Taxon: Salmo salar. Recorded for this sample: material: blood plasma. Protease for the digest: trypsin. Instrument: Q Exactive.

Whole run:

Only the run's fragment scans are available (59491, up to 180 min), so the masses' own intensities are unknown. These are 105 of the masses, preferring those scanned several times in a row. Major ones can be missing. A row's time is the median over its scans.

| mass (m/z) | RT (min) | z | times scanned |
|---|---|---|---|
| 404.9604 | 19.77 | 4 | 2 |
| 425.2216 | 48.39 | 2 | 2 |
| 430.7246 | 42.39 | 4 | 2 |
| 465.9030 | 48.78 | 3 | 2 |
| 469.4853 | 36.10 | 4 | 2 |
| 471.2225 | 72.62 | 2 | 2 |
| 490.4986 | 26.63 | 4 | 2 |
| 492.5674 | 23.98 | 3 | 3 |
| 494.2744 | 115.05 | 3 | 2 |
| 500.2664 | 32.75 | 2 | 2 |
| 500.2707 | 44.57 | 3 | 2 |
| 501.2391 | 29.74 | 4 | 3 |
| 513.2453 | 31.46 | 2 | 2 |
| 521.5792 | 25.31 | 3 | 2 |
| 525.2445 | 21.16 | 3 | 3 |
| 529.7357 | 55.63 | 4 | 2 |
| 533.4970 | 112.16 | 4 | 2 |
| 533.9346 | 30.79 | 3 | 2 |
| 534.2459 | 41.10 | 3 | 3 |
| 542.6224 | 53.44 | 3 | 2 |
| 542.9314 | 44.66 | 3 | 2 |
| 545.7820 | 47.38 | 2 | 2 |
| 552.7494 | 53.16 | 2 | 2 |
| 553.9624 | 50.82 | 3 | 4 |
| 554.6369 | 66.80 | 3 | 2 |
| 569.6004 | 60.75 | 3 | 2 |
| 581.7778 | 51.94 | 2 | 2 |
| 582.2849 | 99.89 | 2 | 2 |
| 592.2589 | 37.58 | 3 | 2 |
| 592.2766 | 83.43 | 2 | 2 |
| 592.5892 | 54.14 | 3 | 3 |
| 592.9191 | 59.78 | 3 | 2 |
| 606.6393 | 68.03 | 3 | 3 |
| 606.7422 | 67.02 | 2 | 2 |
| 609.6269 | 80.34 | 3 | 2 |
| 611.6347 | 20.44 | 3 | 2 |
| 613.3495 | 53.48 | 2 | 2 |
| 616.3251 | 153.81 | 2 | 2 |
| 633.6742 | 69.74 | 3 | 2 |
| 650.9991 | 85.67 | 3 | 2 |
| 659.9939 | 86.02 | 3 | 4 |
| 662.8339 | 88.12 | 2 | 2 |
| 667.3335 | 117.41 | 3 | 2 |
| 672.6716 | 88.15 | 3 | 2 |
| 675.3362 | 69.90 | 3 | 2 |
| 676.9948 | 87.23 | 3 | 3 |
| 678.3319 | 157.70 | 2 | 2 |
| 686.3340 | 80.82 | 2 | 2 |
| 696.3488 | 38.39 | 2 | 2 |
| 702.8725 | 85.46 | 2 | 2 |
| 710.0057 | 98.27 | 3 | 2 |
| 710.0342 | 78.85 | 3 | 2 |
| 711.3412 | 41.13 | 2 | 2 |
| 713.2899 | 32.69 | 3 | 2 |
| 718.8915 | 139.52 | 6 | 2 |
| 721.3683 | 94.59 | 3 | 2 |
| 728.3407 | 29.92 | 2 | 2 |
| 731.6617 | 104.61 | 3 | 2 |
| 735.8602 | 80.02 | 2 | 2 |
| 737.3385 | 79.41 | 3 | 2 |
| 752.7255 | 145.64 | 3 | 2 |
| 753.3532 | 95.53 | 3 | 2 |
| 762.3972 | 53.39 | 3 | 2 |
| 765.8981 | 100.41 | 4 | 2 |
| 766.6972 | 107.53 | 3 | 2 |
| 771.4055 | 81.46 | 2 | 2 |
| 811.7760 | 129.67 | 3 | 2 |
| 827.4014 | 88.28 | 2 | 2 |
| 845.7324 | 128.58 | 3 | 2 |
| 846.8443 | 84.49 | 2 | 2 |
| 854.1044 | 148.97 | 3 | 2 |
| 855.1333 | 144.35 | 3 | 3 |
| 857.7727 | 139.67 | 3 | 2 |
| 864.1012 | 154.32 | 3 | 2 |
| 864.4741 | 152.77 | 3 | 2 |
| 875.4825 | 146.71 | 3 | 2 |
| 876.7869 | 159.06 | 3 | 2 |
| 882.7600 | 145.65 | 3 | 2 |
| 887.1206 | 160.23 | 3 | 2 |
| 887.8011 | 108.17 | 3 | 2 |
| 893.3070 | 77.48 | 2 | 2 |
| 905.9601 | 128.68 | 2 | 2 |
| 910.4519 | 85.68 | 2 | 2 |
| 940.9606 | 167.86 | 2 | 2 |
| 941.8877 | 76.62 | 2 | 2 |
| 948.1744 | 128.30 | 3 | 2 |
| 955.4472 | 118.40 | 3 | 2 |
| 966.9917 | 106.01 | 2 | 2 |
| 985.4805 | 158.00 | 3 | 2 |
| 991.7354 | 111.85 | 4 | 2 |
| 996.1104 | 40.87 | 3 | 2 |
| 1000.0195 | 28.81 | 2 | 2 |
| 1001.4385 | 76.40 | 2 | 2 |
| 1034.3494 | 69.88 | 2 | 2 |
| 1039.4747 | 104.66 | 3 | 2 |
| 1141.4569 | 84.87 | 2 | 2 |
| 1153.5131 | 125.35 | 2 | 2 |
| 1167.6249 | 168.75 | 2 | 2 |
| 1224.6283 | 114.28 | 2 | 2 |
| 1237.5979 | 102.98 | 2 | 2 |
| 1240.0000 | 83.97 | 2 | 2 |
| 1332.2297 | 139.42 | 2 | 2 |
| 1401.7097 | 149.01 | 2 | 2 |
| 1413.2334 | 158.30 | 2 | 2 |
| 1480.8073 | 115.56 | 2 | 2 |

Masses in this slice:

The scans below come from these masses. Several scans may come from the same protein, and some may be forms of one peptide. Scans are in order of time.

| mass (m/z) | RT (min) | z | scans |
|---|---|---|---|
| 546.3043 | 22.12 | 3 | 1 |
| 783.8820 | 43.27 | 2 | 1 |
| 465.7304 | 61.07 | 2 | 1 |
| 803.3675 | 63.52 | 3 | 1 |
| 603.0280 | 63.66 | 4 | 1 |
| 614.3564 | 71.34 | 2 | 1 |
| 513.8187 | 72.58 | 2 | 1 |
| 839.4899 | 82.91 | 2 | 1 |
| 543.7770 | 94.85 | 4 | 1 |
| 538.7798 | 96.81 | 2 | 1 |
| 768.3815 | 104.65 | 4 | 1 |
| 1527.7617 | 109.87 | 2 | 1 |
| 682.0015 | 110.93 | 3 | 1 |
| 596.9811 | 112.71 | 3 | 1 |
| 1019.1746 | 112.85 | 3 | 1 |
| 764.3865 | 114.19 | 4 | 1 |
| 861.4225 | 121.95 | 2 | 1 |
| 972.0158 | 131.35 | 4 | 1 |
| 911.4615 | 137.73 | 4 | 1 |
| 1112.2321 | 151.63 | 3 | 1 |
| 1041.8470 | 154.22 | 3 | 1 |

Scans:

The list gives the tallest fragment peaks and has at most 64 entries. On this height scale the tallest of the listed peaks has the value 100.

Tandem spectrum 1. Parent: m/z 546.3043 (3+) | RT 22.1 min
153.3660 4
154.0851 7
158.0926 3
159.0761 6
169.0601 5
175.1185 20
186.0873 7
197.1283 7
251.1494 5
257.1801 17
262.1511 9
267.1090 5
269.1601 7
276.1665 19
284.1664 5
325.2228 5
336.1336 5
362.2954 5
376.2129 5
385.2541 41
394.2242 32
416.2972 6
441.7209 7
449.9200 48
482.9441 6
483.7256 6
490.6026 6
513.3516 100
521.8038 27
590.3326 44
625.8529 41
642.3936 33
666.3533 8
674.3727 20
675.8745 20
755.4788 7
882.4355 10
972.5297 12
Assigned peaks: 159.0761 = b2, 257.1801 = y4 2+, 269.1601 = b5 2+, 416.2972 = y3, 441.7209 = b8 2+, 513.3516 = y4, 642.3936 = y5, 666.3533 = b6, 675.8745 = y11 2+, 755.4788 = y6, 882.4355 = b8
Matches:
1. TGKLHESELEPIRK (near certain)

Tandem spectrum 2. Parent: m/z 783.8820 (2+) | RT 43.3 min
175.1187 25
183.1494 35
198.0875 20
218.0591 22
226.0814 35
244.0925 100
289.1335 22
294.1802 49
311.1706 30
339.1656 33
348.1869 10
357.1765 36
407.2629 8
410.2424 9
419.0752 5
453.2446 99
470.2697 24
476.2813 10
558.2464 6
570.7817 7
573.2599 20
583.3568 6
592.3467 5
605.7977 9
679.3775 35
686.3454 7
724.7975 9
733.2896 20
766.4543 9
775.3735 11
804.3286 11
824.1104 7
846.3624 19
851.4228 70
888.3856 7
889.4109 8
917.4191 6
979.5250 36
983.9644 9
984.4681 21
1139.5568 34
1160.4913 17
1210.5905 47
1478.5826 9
Assigned peaks: 226.0814 = b2-H2O, 244.0925 = b2, 289.1335 = internal-C[Carbamidomethyl]K, 294.1802 = y2, 339.1656 = b3-H2O, 357.1765 = b3, 407.2629 = y3, 592.3467 = y6, 605.7977 = y12 2+, 679.3775 = y7, 775.3735 = p-NH3 2+, 851.4228 = y9, 888.3856 = b8, 979.5250 = y10, 1139.5568 = y11, 1160.4913 = b12, 1210.5905 = y12
Matches:
1. ENIAC[Carbamidomethyl]KGDSGGALFK (near certain)

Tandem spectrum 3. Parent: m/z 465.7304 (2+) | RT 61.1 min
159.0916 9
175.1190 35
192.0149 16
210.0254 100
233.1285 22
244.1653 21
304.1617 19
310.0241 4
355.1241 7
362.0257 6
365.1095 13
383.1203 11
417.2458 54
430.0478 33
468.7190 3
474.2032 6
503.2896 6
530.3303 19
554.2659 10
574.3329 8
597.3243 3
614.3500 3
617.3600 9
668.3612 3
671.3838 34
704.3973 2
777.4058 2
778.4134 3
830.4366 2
Assigned peaks: 175.1190 = y1, 304.1617 = y2, 383.1203 = b4-H2O, 417.2458 = y3, 530.3303 = y4, 617.3600 = y5, 704.3973 = y6
Matches:
1. [Gln->pyro-Glu]-QDSSILER (near certain)

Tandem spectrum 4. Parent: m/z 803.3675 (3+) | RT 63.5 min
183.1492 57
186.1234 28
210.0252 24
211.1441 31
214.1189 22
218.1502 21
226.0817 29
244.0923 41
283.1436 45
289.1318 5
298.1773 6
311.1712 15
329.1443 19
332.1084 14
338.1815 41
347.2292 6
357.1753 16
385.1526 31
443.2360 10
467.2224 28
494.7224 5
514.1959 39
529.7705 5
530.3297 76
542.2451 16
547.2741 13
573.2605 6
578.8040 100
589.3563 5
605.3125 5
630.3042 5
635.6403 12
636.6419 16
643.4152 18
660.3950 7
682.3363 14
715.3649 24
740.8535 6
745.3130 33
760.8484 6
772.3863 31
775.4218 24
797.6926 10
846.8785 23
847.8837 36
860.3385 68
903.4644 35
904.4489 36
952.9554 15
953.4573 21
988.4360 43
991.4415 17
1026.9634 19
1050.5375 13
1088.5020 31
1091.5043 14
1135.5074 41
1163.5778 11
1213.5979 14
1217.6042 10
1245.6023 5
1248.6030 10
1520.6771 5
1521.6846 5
Against scan 2, the neutral mass is about 841.33 Da heavier. The peaks in common include that scan's b2 and b3. Shifted by that mass: that scan's y2 to 1135.5074 (y8 here), y3 to 1248.6030 (y9 here).
Assigned peaks: 226.0817 = b2-H2O, 244.0923 = b2, 338.1815 = y2, 357.1753 = b3, 467.2224 = y3, 494.7224 = y7 2+, 745.3130 = y5, 760.8484 = y13 2+, 797.6926 = p-NH3 3+, 846.8785 = y15 2+, 860.3385 = y6, 988.4360 = y7, 1026.9634 = b19-H2O 2+, 1135.5074 = y8, 1248.6030 = y9
Matches:
1. ENIAC[Carbamidomethyl]KGDSGGALFKDYDEYR (near certain)

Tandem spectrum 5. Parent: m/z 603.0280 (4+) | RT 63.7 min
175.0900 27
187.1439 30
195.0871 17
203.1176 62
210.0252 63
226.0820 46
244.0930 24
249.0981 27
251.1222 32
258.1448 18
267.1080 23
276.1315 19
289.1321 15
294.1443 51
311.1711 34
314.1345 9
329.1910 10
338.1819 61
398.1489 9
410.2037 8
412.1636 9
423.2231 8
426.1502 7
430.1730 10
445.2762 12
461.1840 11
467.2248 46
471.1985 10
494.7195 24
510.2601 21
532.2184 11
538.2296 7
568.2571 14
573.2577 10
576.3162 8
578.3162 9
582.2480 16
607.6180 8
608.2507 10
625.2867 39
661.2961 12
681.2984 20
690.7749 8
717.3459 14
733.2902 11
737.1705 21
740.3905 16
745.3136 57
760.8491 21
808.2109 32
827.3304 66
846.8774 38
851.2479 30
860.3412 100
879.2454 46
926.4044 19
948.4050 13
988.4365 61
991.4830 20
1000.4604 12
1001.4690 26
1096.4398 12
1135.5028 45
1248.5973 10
Assigned peaks: 226.0820 = b2-H2O, 244.0930 = b2, 338.1819 = y2, 410.2037 = b4-H2O, 461.1840 = internal-C[Carbamidomethyl]KGD, 467.2248 = y3, 494.7195 = y7 2+, 568.2571 = y8 2+, 582.2480 = y4, 607.6180 = y16 3+, 717.3459 = y12 2+, 745.3136 = y5, 760.8491 = y13 2+, 846.8774 = y15 2+, 860.3412 = y6, 988.4365 = y7, 1135.5028 = y8, 1248.5973 = y9
Matches:
1. ENIAC[Carbamidomethyl]KGDSGGALFKDYDEYR with an M+1 precursor (near certain)

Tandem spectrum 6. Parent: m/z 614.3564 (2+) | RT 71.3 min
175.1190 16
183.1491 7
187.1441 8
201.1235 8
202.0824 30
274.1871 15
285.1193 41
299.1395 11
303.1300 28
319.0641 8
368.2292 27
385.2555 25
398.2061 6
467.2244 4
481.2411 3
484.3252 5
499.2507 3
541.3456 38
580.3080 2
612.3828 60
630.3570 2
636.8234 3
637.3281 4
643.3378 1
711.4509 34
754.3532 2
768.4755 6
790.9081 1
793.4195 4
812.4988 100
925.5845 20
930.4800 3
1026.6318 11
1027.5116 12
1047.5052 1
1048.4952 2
Assigned peaks: 175.1190 = y1, 201.1235 = internal-TV, 202.0824 = b2, 285.1193 = b3-H2O, 303.1300 = b3, 368.2292 = y3-NH3, 385.2555 = y3, 398.2061 = b4-H2O, 484.3252 = y4, 499.2507 = b5-H2O, 541.3456 = y5, 612.3828 = y6, 711.4509 = y7, 812.4988 = y8, 925.5845 = y9, 1026.6318 = y10
Matches:
1. SNTITVAGVPIR (near certain)

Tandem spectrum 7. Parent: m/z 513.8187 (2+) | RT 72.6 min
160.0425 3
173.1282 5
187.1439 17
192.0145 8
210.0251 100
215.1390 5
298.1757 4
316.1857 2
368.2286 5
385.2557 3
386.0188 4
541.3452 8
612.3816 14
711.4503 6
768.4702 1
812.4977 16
Relative to scan 6, this peptide measures about 201.08 Da lighter. The peaks in common include that scan's y3, y5, y6, y7 and y8.
Assigned peaks: 187.1439 = a2, 215.1390 = b2, 298.1757 = b3-H2O, 316.1857 = b3, 368.2286 = y3-NH3, 385.2557 = y3, 541.3452 = y5, 612.3816 = y6, 711.4503 = y7, 812.4977 = y8
Matches:
1. TITVAGVPIR (near certain)

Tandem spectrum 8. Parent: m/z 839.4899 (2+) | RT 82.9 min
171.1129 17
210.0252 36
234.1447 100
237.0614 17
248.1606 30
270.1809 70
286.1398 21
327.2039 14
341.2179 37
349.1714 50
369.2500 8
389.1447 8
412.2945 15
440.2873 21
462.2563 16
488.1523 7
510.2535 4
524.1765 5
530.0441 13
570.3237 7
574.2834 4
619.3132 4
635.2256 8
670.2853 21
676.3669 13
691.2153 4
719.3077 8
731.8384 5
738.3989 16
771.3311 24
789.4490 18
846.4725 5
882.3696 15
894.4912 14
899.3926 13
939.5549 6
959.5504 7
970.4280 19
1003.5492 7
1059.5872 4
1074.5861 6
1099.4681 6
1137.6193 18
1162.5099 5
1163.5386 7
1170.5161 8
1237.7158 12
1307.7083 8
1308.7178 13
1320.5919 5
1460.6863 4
Assigned peaks: 234.1447 = y2, 369.2500 = b4, 570.3237 = b6, 1308.7178 = y12
Matches:
1. AALINSTKSPISFLSK with an M+1 precursor (long shot)

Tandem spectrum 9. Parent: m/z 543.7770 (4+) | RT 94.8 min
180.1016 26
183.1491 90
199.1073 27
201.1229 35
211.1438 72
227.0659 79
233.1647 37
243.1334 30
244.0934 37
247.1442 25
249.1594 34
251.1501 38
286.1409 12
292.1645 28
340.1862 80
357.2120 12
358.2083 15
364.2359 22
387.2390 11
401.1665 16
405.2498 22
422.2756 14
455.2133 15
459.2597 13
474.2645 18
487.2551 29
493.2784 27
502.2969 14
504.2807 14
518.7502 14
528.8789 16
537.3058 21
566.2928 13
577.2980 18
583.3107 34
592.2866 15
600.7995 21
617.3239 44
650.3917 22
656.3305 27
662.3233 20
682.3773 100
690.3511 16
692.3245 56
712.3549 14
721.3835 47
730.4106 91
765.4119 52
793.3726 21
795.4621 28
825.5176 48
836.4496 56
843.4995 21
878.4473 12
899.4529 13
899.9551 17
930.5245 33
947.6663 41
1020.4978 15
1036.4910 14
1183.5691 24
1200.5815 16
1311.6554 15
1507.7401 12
Assigned peaks: 244.0934 = y2-H2O, 292.1645 = b2, 387.2390 = b3-H2O, 405.2498 = b3, 518.7502 = b9 2+, 577.2980 = b5, 592.2866 = b10 2+, 656.3305 = b11 2+, 692.3245 = b6, 793.3726 = b7, 899.4529 = b15 2+, 899.9551 = b15 2+ 13C, 1036.4910 = b9, 1183.5691 = b10, 1311.6554 = b11
Matches:
1. KYLGDDTKDFKPLEFLEN (near certain)

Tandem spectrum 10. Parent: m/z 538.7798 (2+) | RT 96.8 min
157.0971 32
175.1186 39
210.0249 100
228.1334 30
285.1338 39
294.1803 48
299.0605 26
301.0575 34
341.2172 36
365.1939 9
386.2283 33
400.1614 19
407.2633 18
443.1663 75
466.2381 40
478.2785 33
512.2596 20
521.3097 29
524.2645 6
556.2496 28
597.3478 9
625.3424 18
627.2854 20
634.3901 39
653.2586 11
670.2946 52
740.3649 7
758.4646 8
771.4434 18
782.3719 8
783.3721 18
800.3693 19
Assigned peaks: 228.1334 = internal-IN, 285.1338 = internal-FH, 294.1803 = y2, 341.2172 = internal-INL, 365.1939 = internal-HIN, 386.2283 = y6 2+, 407.2633 = y3, 443.1663 = b3, 478.2785 = internal-HINL, 512.2596 = internal-FHIN, 521.3097 = y4, 556.2496 = b4, 634.3901 = y5, 670.2946 = b5, 771.4434 = y6, 783.3721 = b6
Matches:
1. [Carbamyl]-DFHINLFK (very likely)

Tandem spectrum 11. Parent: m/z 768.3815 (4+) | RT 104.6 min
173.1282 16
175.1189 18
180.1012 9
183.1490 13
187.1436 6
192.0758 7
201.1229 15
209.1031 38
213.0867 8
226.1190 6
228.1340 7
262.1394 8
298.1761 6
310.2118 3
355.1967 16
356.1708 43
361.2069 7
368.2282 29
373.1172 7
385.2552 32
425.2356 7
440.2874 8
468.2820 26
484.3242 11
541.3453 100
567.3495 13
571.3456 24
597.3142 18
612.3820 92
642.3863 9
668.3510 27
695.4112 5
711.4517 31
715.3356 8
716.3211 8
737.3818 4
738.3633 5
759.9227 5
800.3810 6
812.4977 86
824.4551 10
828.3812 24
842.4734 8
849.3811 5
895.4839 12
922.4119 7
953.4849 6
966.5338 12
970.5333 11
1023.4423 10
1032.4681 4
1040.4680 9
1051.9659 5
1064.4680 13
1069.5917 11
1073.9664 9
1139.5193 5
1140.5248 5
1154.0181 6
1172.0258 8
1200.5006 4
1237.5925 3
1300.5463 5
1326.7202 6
Compared with scan 6, the neutral mass is about 1842.80 Da heavier. Recurring here: that scan's y1, y3, y4, y5, y6, y7 and y8.
Assigned peaks: 173.1282 = internal-TV-CO, 175.1189 = y1, 201.1229 = internal-TV, 209.1031 = b2, 213.0867 = internal-PD, 228.1340 = internal-VAG, 310.2118 = internal-VPI, 356.1708 = b3, 368.2282 = y3-NH3, 373.1172 = internal-C[Carbamidomethyl]PD, 385.2552 = y3, 484.3242 = y4, 541.3453 = y5, 597.3142 = b5, 612.3820 = y6, 668.3510 = b6, 711.4517 = y7, 800.3810 = a7, 812.4977 = y8, 828.3812 = b7, 922.4119 = b15 2+, 1023.4423 = b9-NH3, 1040.4680 = b9, 1064.4680 = b18-H2O 2+, 1172.0258 = b20-NH3 2+, 1200.5006 = b10, 1237.5925 = y22 2+
Matches:
1. AHFLQAC[Carbamidomethyl]PDC[Carbamidomethyl]LVM[Oxidation]HFSNTITVAGVPIR (near certain)

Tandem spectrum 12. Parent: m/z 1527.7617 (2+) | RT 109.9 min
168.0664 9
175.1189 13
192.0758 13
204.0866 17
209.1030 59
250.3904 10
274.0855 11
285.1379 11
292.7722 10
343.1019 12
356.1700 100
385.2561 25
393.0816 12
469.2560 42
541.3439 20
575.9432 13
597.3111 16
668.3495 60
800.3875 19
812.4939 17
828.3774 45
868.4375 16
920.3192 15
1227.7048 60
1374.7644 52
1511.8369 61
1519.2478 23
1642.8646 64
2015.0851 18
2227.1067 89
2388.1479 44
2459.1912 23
Relative to scan 11, this peptide measures about 15.99 Da lighter. Shared peaks include that scan's b3, b5, b6, b7, y1, y3, y5 and y8.
Assigned peaks: 175.1189 = y1, 209.1030 = b2, 356.1700 = b3, 385.2561 = y3, 469.2560 = b4, 541.3439 = y5, 597.3111 = b5, 668.3495 = b6, 800.3875 = a7, 812.4939 = y8, 828.3774 = b7, 1227.7048 = y12, 1374.7644 = y13, 1511.8369 = y14, 1519.2478 = p-NH3 2+, 1642.8646 = y15, 2227.1067 = y20
Matches:
1. AHFLQAC[Carbamidomethyl]PDC[Carbamidomethyl]LVMHFSNTITVAGVPIR (near certain)

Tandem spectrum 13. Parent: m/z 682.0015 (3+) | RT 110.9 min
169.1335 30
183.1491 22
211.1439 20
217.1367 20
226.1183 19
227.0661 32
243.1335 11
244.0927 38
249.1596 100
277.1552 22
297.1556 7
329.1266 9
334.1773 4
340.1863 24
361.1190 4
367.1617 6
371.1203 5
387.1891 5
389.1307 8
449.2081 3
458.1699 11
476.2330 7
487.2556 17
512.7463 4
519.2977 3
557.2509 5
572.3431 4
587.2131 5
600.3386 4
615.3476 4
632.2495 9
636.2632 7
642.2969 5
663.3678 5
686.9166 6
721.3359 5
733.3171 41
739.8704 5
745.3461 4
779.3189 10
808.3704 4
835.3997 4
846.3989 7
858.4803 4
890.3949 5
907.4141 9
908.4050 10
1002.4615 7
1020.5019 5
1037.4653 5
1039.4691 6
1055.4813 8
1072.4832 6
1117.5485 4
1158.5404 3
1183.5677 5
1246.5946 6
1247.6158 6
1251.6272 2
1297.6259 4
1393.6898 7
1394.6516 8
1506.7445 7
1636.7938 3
Compared with scan 9, this peptide measures about 128.10 Da lighter. Moved by the same mass: scan 9's b3 to 277.1552 (b2 here), b5 to 449.2081 (b4 here), b9 to 908.4050 (b8 here), b10 to 1055.4813 (b9 here), b11 to 1183.5677 (b10 here).
Assigned peaks: 244.0927 = y2-H2O, 249.1596 = a2, 277.1552 = b2, 334.1773 = b3, 340.1863 = internal-PLE, 389.1307 = internal-GDDT, 449.2081 = b4, 487.2556 = internal-PLEF, 519.2977 = internal-KDFK, 600.3386 = internal-PLEFL, 835.3997 = b14 2+, 890.3949 = b8-H2O, 908.4050 = b8, 1037.4653 = b9-H2O, 1055.4813 = b9, 1183.5677 = b10, 1251.6272 = y10, 1393.6898 = b12
Matches:
1. YLGDDTKDFKPLEFLEN (near certain)

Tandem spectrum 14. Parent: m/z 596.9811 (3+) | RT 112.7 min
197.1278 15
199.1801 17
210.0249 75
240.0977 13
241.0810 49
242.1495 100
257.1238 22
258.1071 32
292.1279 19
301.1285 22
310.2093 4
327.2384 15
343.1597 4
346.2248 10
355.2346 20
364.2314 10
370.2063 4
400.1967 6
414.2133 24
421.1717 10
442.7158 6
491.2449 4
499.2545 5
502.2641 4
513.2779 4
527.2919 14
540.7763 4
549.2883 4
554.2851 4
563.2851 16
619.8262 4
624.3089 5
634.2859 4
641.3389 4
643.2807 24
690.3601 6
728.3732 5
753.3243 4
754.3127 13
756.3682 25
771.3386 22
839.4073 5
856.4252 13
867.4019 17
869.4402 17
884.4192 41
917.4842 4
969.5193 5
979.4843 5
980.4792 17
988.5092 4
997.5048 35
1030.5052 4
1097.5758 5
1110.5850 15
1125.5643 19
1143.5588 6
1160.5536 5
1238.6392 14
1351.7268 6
Assigned peaks: 240.0977 = b2-NH3, 257.1238 = b2, 370.2063 = b3, 499.2545 = b4, 554.2851 = b9-H2O 2+, 563.2851 = b9 2+, 869.4402 = b7, 980.4792 = b8-NH3, 997.5048 = b8, 1125.5643 = b9
Matches:
1. QQIEQNKQQM[Oxidation]IKEK (very likely)

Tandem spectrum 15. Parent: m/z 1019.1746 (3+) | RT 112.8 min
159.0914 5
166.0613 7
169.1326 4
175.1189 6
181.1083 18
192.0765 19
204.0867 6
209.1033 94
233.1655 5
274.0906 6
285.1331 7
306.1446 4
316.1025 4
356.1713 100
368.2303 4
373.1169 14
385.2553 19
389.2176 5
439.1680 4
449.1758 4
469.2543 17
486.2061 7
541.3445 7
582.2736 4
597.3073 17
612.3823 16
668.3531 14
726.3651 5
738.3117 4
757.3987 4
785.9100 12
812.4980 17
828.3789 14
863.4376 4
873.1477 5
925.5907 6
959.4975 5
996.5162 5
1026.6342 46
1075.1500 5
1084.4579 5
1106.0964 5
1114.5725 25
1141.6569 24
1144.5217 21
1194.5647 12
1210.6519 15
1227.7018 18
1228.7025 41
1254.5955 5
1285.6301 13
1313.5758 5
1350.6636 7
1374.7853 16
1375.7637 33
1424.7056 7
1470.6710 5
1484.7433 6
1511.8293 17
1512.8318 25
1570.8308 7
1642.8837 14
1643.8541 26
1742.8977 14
Compared with scan 12, the neutral mass is about 0.99 Da heavier. The peaks in common include that scan's b4, b5, b6, b7, y1, y3, y5 and y8. Shifted by that mass: scan 12's y12 to 1228.7025, y13 to 1375.7637, y14 to 1512.8318, y15 to 1643.8541.
Assigned peaks: 175.1189 = y1, 181.1083 = a2, 209.1033 = b2, 285.1331 = internal-HF, 356.1713 = b3, 368.2303 = y3-NH3, 373.1169 = internal-C[Carbamidomethyl]PD, 385.2553 = y3, 389.2176 = internal-FLQ, 469.2543 = b4, 541.3445 = y5, 597.3073 = b5, 612.3823 = y6, 668.3531 = b6, 812.4980 = y8, 828.3789 = b7, 863.4376 = y16-NH3 2+, 925.5907 = y9, 1026.6342 = y10, 1114.5725 = y20 2+, 1141.6569 = y11, 1194.5647 = y21 2+, 1228.7025 = y12, 1285.6301 = y23-NH3 2+, 1313.5758 = b11, 1350.6636 = y24 2+, 1375.7637 = y13, 1512.8318 = y14, 1643.8541 = y15, 1742.8977 = y16
Matches:
1. AHFLQAC[Carbamidomethyl]PDC[Carbamidomethyl]LVMHFSN[Deamidated]TITVAGVPIR (near certain)

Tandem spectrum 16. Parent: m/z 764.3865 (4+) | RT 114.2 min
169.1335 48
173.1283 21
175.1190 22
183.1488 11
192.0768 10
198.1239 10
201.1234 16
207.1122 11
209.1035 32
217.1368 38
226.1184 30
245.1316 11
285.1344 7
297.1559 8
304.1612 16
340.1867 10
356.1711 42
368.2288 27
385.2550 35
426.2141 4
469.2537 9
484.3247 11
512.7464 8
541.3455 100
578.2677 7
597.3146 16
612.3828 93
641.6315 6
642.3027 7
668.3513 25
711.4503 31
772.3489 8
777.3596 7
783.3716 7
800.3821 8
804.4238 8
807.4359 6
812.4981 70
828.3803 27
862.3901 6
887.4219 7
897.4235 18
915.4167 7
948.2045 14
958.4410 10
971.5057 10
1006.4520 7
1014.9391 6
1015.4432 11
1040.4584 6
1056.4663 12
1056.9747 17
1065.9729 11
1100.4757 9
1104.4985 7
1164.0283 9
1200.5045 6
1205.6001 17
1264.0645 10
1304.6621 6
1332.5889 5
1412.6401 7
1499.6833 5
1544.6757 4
The same neutral mass as scan 12, at another charge, but 4 min later. Recurring here: scan 12's b4, b5, b6, b7, y1, y3, y5 and y8.
Assigned peaks: 173.1283 = internal-TV-CO, 175.1190 = y1, 201.1234 = internal-TV, 209.1035 = b2, 285.1344 = internal-HF, 356.1711 = b3, 368.2288 = y3-NH3, 385.2550 = y3, 469.2537 = b4, 484.3247 = y4, 541.3455 = y5, 597.3146 = b5, 612.3828 = y6, 668.3513 = b6, 711.4503 = y7, 772.3489 = b13 2+, 800.3821 = a7, 812.4981 = y8, 828.3803 = b7, 1014.9391 = b17 2+, 1015.4432 = b17 2+ 13C, 1040.4584 = b9, 1056.4663 = b18-H2O 2+, 1056.9747 = b18-H2O 2+ 13C, 1164.0283 = b20-NH3 2+, 1412.6401 = b12
Matches:
1. AHFLQAC[Carbamidomethyl]PDC[Carbamidomethyl]LVMHFSNTITVAGVPIR (near certain)

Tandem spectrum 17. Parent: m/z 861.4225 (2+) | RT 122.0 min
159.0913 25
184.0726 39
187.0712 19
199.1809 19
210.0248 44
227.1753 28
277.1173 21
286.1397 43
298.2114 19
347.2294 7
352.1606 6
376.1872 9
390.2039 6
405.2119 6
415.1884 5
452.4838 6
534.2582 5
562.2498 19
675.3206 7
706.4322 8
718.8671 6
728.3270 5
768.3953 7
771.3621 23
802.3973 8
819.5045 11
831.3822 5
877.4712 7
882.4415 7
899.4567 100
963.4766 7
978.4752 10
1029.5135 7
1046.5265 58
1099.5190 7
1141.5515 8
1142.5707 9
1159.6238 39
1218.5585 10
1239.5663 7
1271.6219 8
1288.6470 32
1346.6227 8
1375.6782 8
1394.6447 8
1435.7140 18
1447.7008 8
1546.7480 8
Assigned peaks: 405.2119 = y3, 534.2582 = y4, 771.3621 = b6-H2O, 1546.7480 = b12
Matches:
1. LDC[Carbamidomethyl]FPRLREETER with an M+1 precursor (long shot)

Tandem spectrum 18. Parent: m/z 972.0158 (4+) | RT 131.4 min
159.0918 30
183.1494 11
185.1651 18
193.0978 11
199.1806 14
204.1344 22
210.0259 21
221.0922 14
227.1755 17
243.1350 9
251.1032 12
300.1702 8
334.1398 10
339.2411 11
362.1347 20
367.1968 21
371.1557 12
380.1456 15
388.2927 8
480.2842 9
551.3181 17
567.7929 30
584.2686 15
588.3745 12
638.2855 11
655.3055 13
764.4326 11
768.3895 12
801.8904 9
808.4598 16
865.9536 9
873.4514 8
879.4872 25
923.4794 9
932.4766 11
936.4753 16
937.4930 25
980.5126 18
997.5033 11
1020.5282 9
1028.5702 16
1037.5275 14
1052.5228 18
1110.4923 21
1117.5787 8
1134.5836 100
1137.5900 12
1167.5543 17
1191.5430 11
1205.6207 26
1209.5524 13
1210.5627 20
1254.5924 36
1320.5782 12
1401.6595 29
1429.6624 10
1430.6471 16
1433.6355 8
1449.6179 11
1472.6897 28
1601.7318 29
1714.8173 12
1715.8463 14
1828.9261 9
Assigned peaks: 159.0918 = W immonium, 185.1651 = a2, 334.1398 = internal-FGE, 339.2411 = internal-KPL, 388.2927 = y3, 588.3745 = y5, 808.4598 = y7, 937.4930 = y8, 1028.5702 = b18 2+, 1052.5228 = y9, 1167.5543 = y10, 1254.5924 = y11, 1401.6595 = y12, 1472.6897 = y13, 1601.7318 = y14, 1714.8173 = y15
Matches:
1. LVKPLPADKFNTVFGEWILIEAFSDDEGYAEKLK with an M+2 precursor (very likely)

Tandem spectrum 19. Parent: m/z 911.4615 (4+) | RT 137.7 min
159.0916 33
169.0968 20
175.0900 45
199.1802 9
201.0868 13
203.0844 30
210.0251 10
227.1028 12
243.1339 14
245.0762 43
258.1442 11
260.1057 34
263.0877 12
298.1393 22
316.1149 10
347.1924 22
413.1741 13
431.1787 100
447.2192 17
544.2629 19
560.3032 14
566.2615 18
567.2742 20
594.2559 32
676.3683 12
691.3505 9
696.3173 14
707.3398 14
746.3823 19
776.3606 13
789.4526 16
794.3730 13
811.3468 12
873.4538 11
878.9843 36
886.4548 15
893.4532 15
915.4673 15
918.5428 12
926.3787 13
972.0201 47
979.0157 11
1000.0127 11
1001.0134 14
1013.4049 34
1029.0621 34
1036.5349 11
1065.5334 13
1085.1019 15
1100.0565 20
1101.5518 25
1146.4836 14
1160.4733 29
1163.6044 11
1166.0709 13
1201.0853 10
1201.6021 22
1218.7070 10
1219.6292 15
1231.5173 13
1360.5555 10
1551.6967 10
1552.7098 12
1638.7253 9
Assigned peaks: 159.0916 = W immonium, 258.1442 = y2-H2O, 347.1924 = y3, 567.2742 = y5, 696.3173 = y6, 811.3468 = y7, 878.9843 = b16 2+, 926.3787 = y8, 972.0201 = b17 2+, 1013.4049 = y9, 1085.1019 = b19 2+, 1160.4733 = y10, 1231.5173 = y11, 1360.5555 = y12
Matches:
1. LVKPLPADKFNTVFGEWILIEAFSDDEGYAEK with an M+1 precursor (likely)

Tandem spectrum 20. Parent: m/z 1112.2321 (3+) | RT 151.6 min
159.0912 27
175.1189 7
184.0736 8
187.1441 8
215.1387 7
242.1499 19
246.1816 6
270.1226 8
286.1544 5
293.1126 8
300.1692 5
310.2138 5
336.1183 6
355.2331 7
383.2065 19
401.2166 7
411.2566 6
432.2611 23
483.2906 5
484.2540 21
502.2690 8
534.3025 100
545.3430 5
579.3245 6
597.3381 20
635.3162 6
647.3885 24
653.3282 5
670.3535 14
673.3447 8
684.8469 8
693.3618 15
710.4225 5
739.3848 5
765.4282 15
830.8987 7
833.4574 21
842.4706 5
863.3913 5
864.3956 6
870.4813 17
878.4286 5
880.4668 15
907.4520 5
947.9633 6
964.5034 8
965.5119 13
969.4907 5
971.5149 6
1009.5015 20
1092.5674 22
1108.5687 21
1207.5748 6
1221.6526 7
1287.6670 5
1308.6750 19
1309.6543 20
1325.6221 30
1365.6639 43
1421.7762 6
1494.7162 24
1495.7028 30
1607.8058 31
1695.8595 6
Assigned peaks: 159.0912 = W immonium, 246.1816 = y2, 300.1692 = b6 2+, 336.1183 = internal-DGY, 432.2611 = y3, 545.3430 = y4, 635.3162 = b13-NH3 2+, 653.3282 = b7-NH3, 670.3535 = b7, 684.8469 = b14-NH3 2+, 693.3618 = b14 2+, 739.3848 = b8-H2O, 765.4282 = y6, 830.8987 = b16-NH3 2+, 870.4813 = b9, 880.4668 = y7, 947.9633 = b18-NH3 2+, 971.5149 = b10, 1009.5015 = y8, 1108.5687 = y9, 1221.6526 = y10, 1308.6750 = y11, 1421.7762 = y12
Matches:
1. QRGGSLASITNSNVYEYALSLVEDGYIWVK with an M+2 precursor (near certain)

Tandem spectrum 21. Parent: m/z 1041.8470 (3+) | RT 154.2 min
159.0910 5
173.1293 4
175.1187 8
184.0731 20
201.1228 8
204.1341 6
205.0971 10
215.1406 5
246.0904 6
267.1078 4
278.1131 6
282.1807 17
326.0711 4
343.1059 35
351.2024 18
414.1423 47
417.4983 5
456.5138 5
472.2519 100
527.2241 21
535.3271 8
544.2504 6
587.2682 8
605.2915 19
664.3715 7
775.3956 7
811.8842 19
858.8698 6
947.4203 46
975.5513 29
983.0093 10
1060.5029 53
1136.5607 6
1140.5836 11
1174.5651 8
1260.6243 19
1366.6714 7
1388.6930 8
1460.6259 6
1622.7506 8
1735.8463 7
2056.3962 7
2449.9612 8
Assigned peaks: 173.1293 = a2, 175.1187 = y1, 201.1228 = b2, 282.1807 = b3-H2O, 472.2519 = y4, 587.2682 = y5, 811.8842 = b14 2+, 947.4203 = y8, 1060.5029 = y9, 1260.6243 = y11, 1366.6714 = b24-NH3 2+, 1388.6930 = y12, 1622.7506 = b14, 1735.8463 = b15
Matches:
1. VTVFQTNAHYAENFIQSIISC[Carbamidomethyl]IDPAER (very likely)

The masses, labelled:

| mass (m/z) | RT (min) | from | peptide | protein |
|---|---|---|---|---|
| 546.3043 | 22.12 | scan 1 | TGKLHESELEPIRK | Saxitoxin and tetrodotoxin-binding protein 1 (A0A1S3SU51) |
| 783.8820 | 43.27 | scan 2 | ENIAC[Carbamidomethyl]KGDSGGALFK | C3/C5 convertase (A0A1S3L2E5) |
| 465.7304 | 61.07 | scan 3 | [Gln->pyro-Glu]-QDSSILER | Vitamin K-dependent protein S isoform X1 (A0A1S3SYC9) |
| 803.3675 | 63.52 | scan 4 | ENIAC[Carbamidomethyl]KGDSGGALFKDYDEYR | C3/C5 convertase (A0A1S3L2E5) |
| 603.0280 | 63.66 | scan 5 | ENIAC[Carbamidomethyl]KGDSGGALFKDYDEYR with an M+1 precursor | C3/C5 convertase (A0A1S3L2E5) |
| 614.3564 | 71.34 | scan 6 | SNTITVAGVPIR | Saxitoxin and tetrodotoxin-binding protein 1 (A0A1S3SU51) |
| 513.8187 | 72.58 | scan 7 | TITVAGVPIR | Saxitoxin and tetrodotoxin-binding protein 1 (A0A1S3SU51) |
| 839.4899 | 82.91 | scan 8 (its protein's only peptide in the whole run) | AALINSTKSPISFLSK with an M+1 precursor (only a guess) | mical3a, if the peptide is right (rests on one peptide) |
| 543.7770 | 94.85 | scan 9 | KYLGDDTKDFKPLEFLEN | C3/C5 convertase (A0A1S3L2E5) |
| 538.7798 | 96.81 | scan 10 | [Carbamyl]-DFHINLFK | C3/C5 convertase (A0A1S3L2E5) |
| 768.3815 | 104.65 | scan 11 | AHFLQAC[Carbamidomethyl]PDC[Carbamidomethyl]LVM[Oxidation]HFSNTITVAGVPIR | Saxitoxin and tetrodotoxin-binding protein 1 (A0A1S3SU51) |
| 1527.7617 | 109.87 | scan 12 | AHFLQAC[Carbamidomethyl]PDC[Carbamidomethyl]LVMHFSNTITVAGVPIR | Saxitoxin and tetrodotoxin-binding protein 1 (A0A1S3SU51) |
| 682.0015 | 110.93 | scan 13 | YLGDDTKDFKPLEFLEN | C3/C5 convertase (A0A1S3L2E5) |
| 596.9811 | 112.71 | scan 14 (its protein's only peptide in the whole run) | QQIEQNKQQM[Oxidation]IKEK | Golgin subfamily A member 4-like (A0A1S3QVH7) (rests on one peptide) |
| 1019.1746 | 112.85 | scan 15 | AHFLQAC[Carbamidomethyl]PDC[Carbamidomethyl]LVMHFSN[Deamidated]TITVAGVPIR | Saxitoxin and tetrodotoxin-binding protein 1 (A0A1S3SU51) |
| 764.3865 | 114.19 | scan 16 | AHFLQAC[Carbamidomethyl]PDC[Carbamidomethyl]LVMHFSNTITVAGVPIR | Saxitoxin and tetrodotoxin-binding protein 1 (A0A1S3SU51) |
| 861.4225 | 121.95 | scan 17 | LDC[Carbamidomethyl]FPRLREETER with an M+1 precursor (only a guess) | - |
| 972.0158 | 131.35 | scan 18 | LVKPLPADKFNTVFGEWILIEAFSDDEGYAEKLK with an M+2 precursor | Saxitoxin and tetrodotoxin-binding protein 1 (A0A1S3SU51) |
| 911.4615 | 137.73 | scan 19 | LVKPLPADKFNTVFGEWILIEAFSDDEGYAEK with an M+1 precursor (uncertain) | Saxitoxin and tetrodotoxin-binding protein 1 (A0A1S3SU51), if the peptide is right |
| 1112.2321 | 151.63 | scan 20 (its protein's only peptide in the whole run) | QRGGSLASITNSNVYEYALSLVEDGYIWVK with an M+2 precursor | C-type lectin domain-containing protein (A0A1S3LBJ3) (rests on one peptide) |
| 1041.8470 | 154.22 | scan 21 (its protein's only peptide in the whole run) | VTVFQTNAHYAENFIQSIISC[Carbamidomethyl]IDPAER | pgm1 (rests on one peptide) |

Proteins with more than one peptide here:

- Scans 1, 6, 7, 11, 12, 15, 16 and 18: 5 peptides of Saxitoxin and tetrodotoxin-binding protein 1 (LOC106611802, A0A1S3SU51). These scans cover residues 37-70, 126-152 and 163-176 of its 207 residues. Scan 19 may belong here too.
- Scans 2, 4, 5, 9, 10 and 13: 5 peptides of C3/C5 convertase (LOC106563698, A0A1S3L2E5). These scans cover residues 690-710, 742-749 and 756-773 of its 773 residues.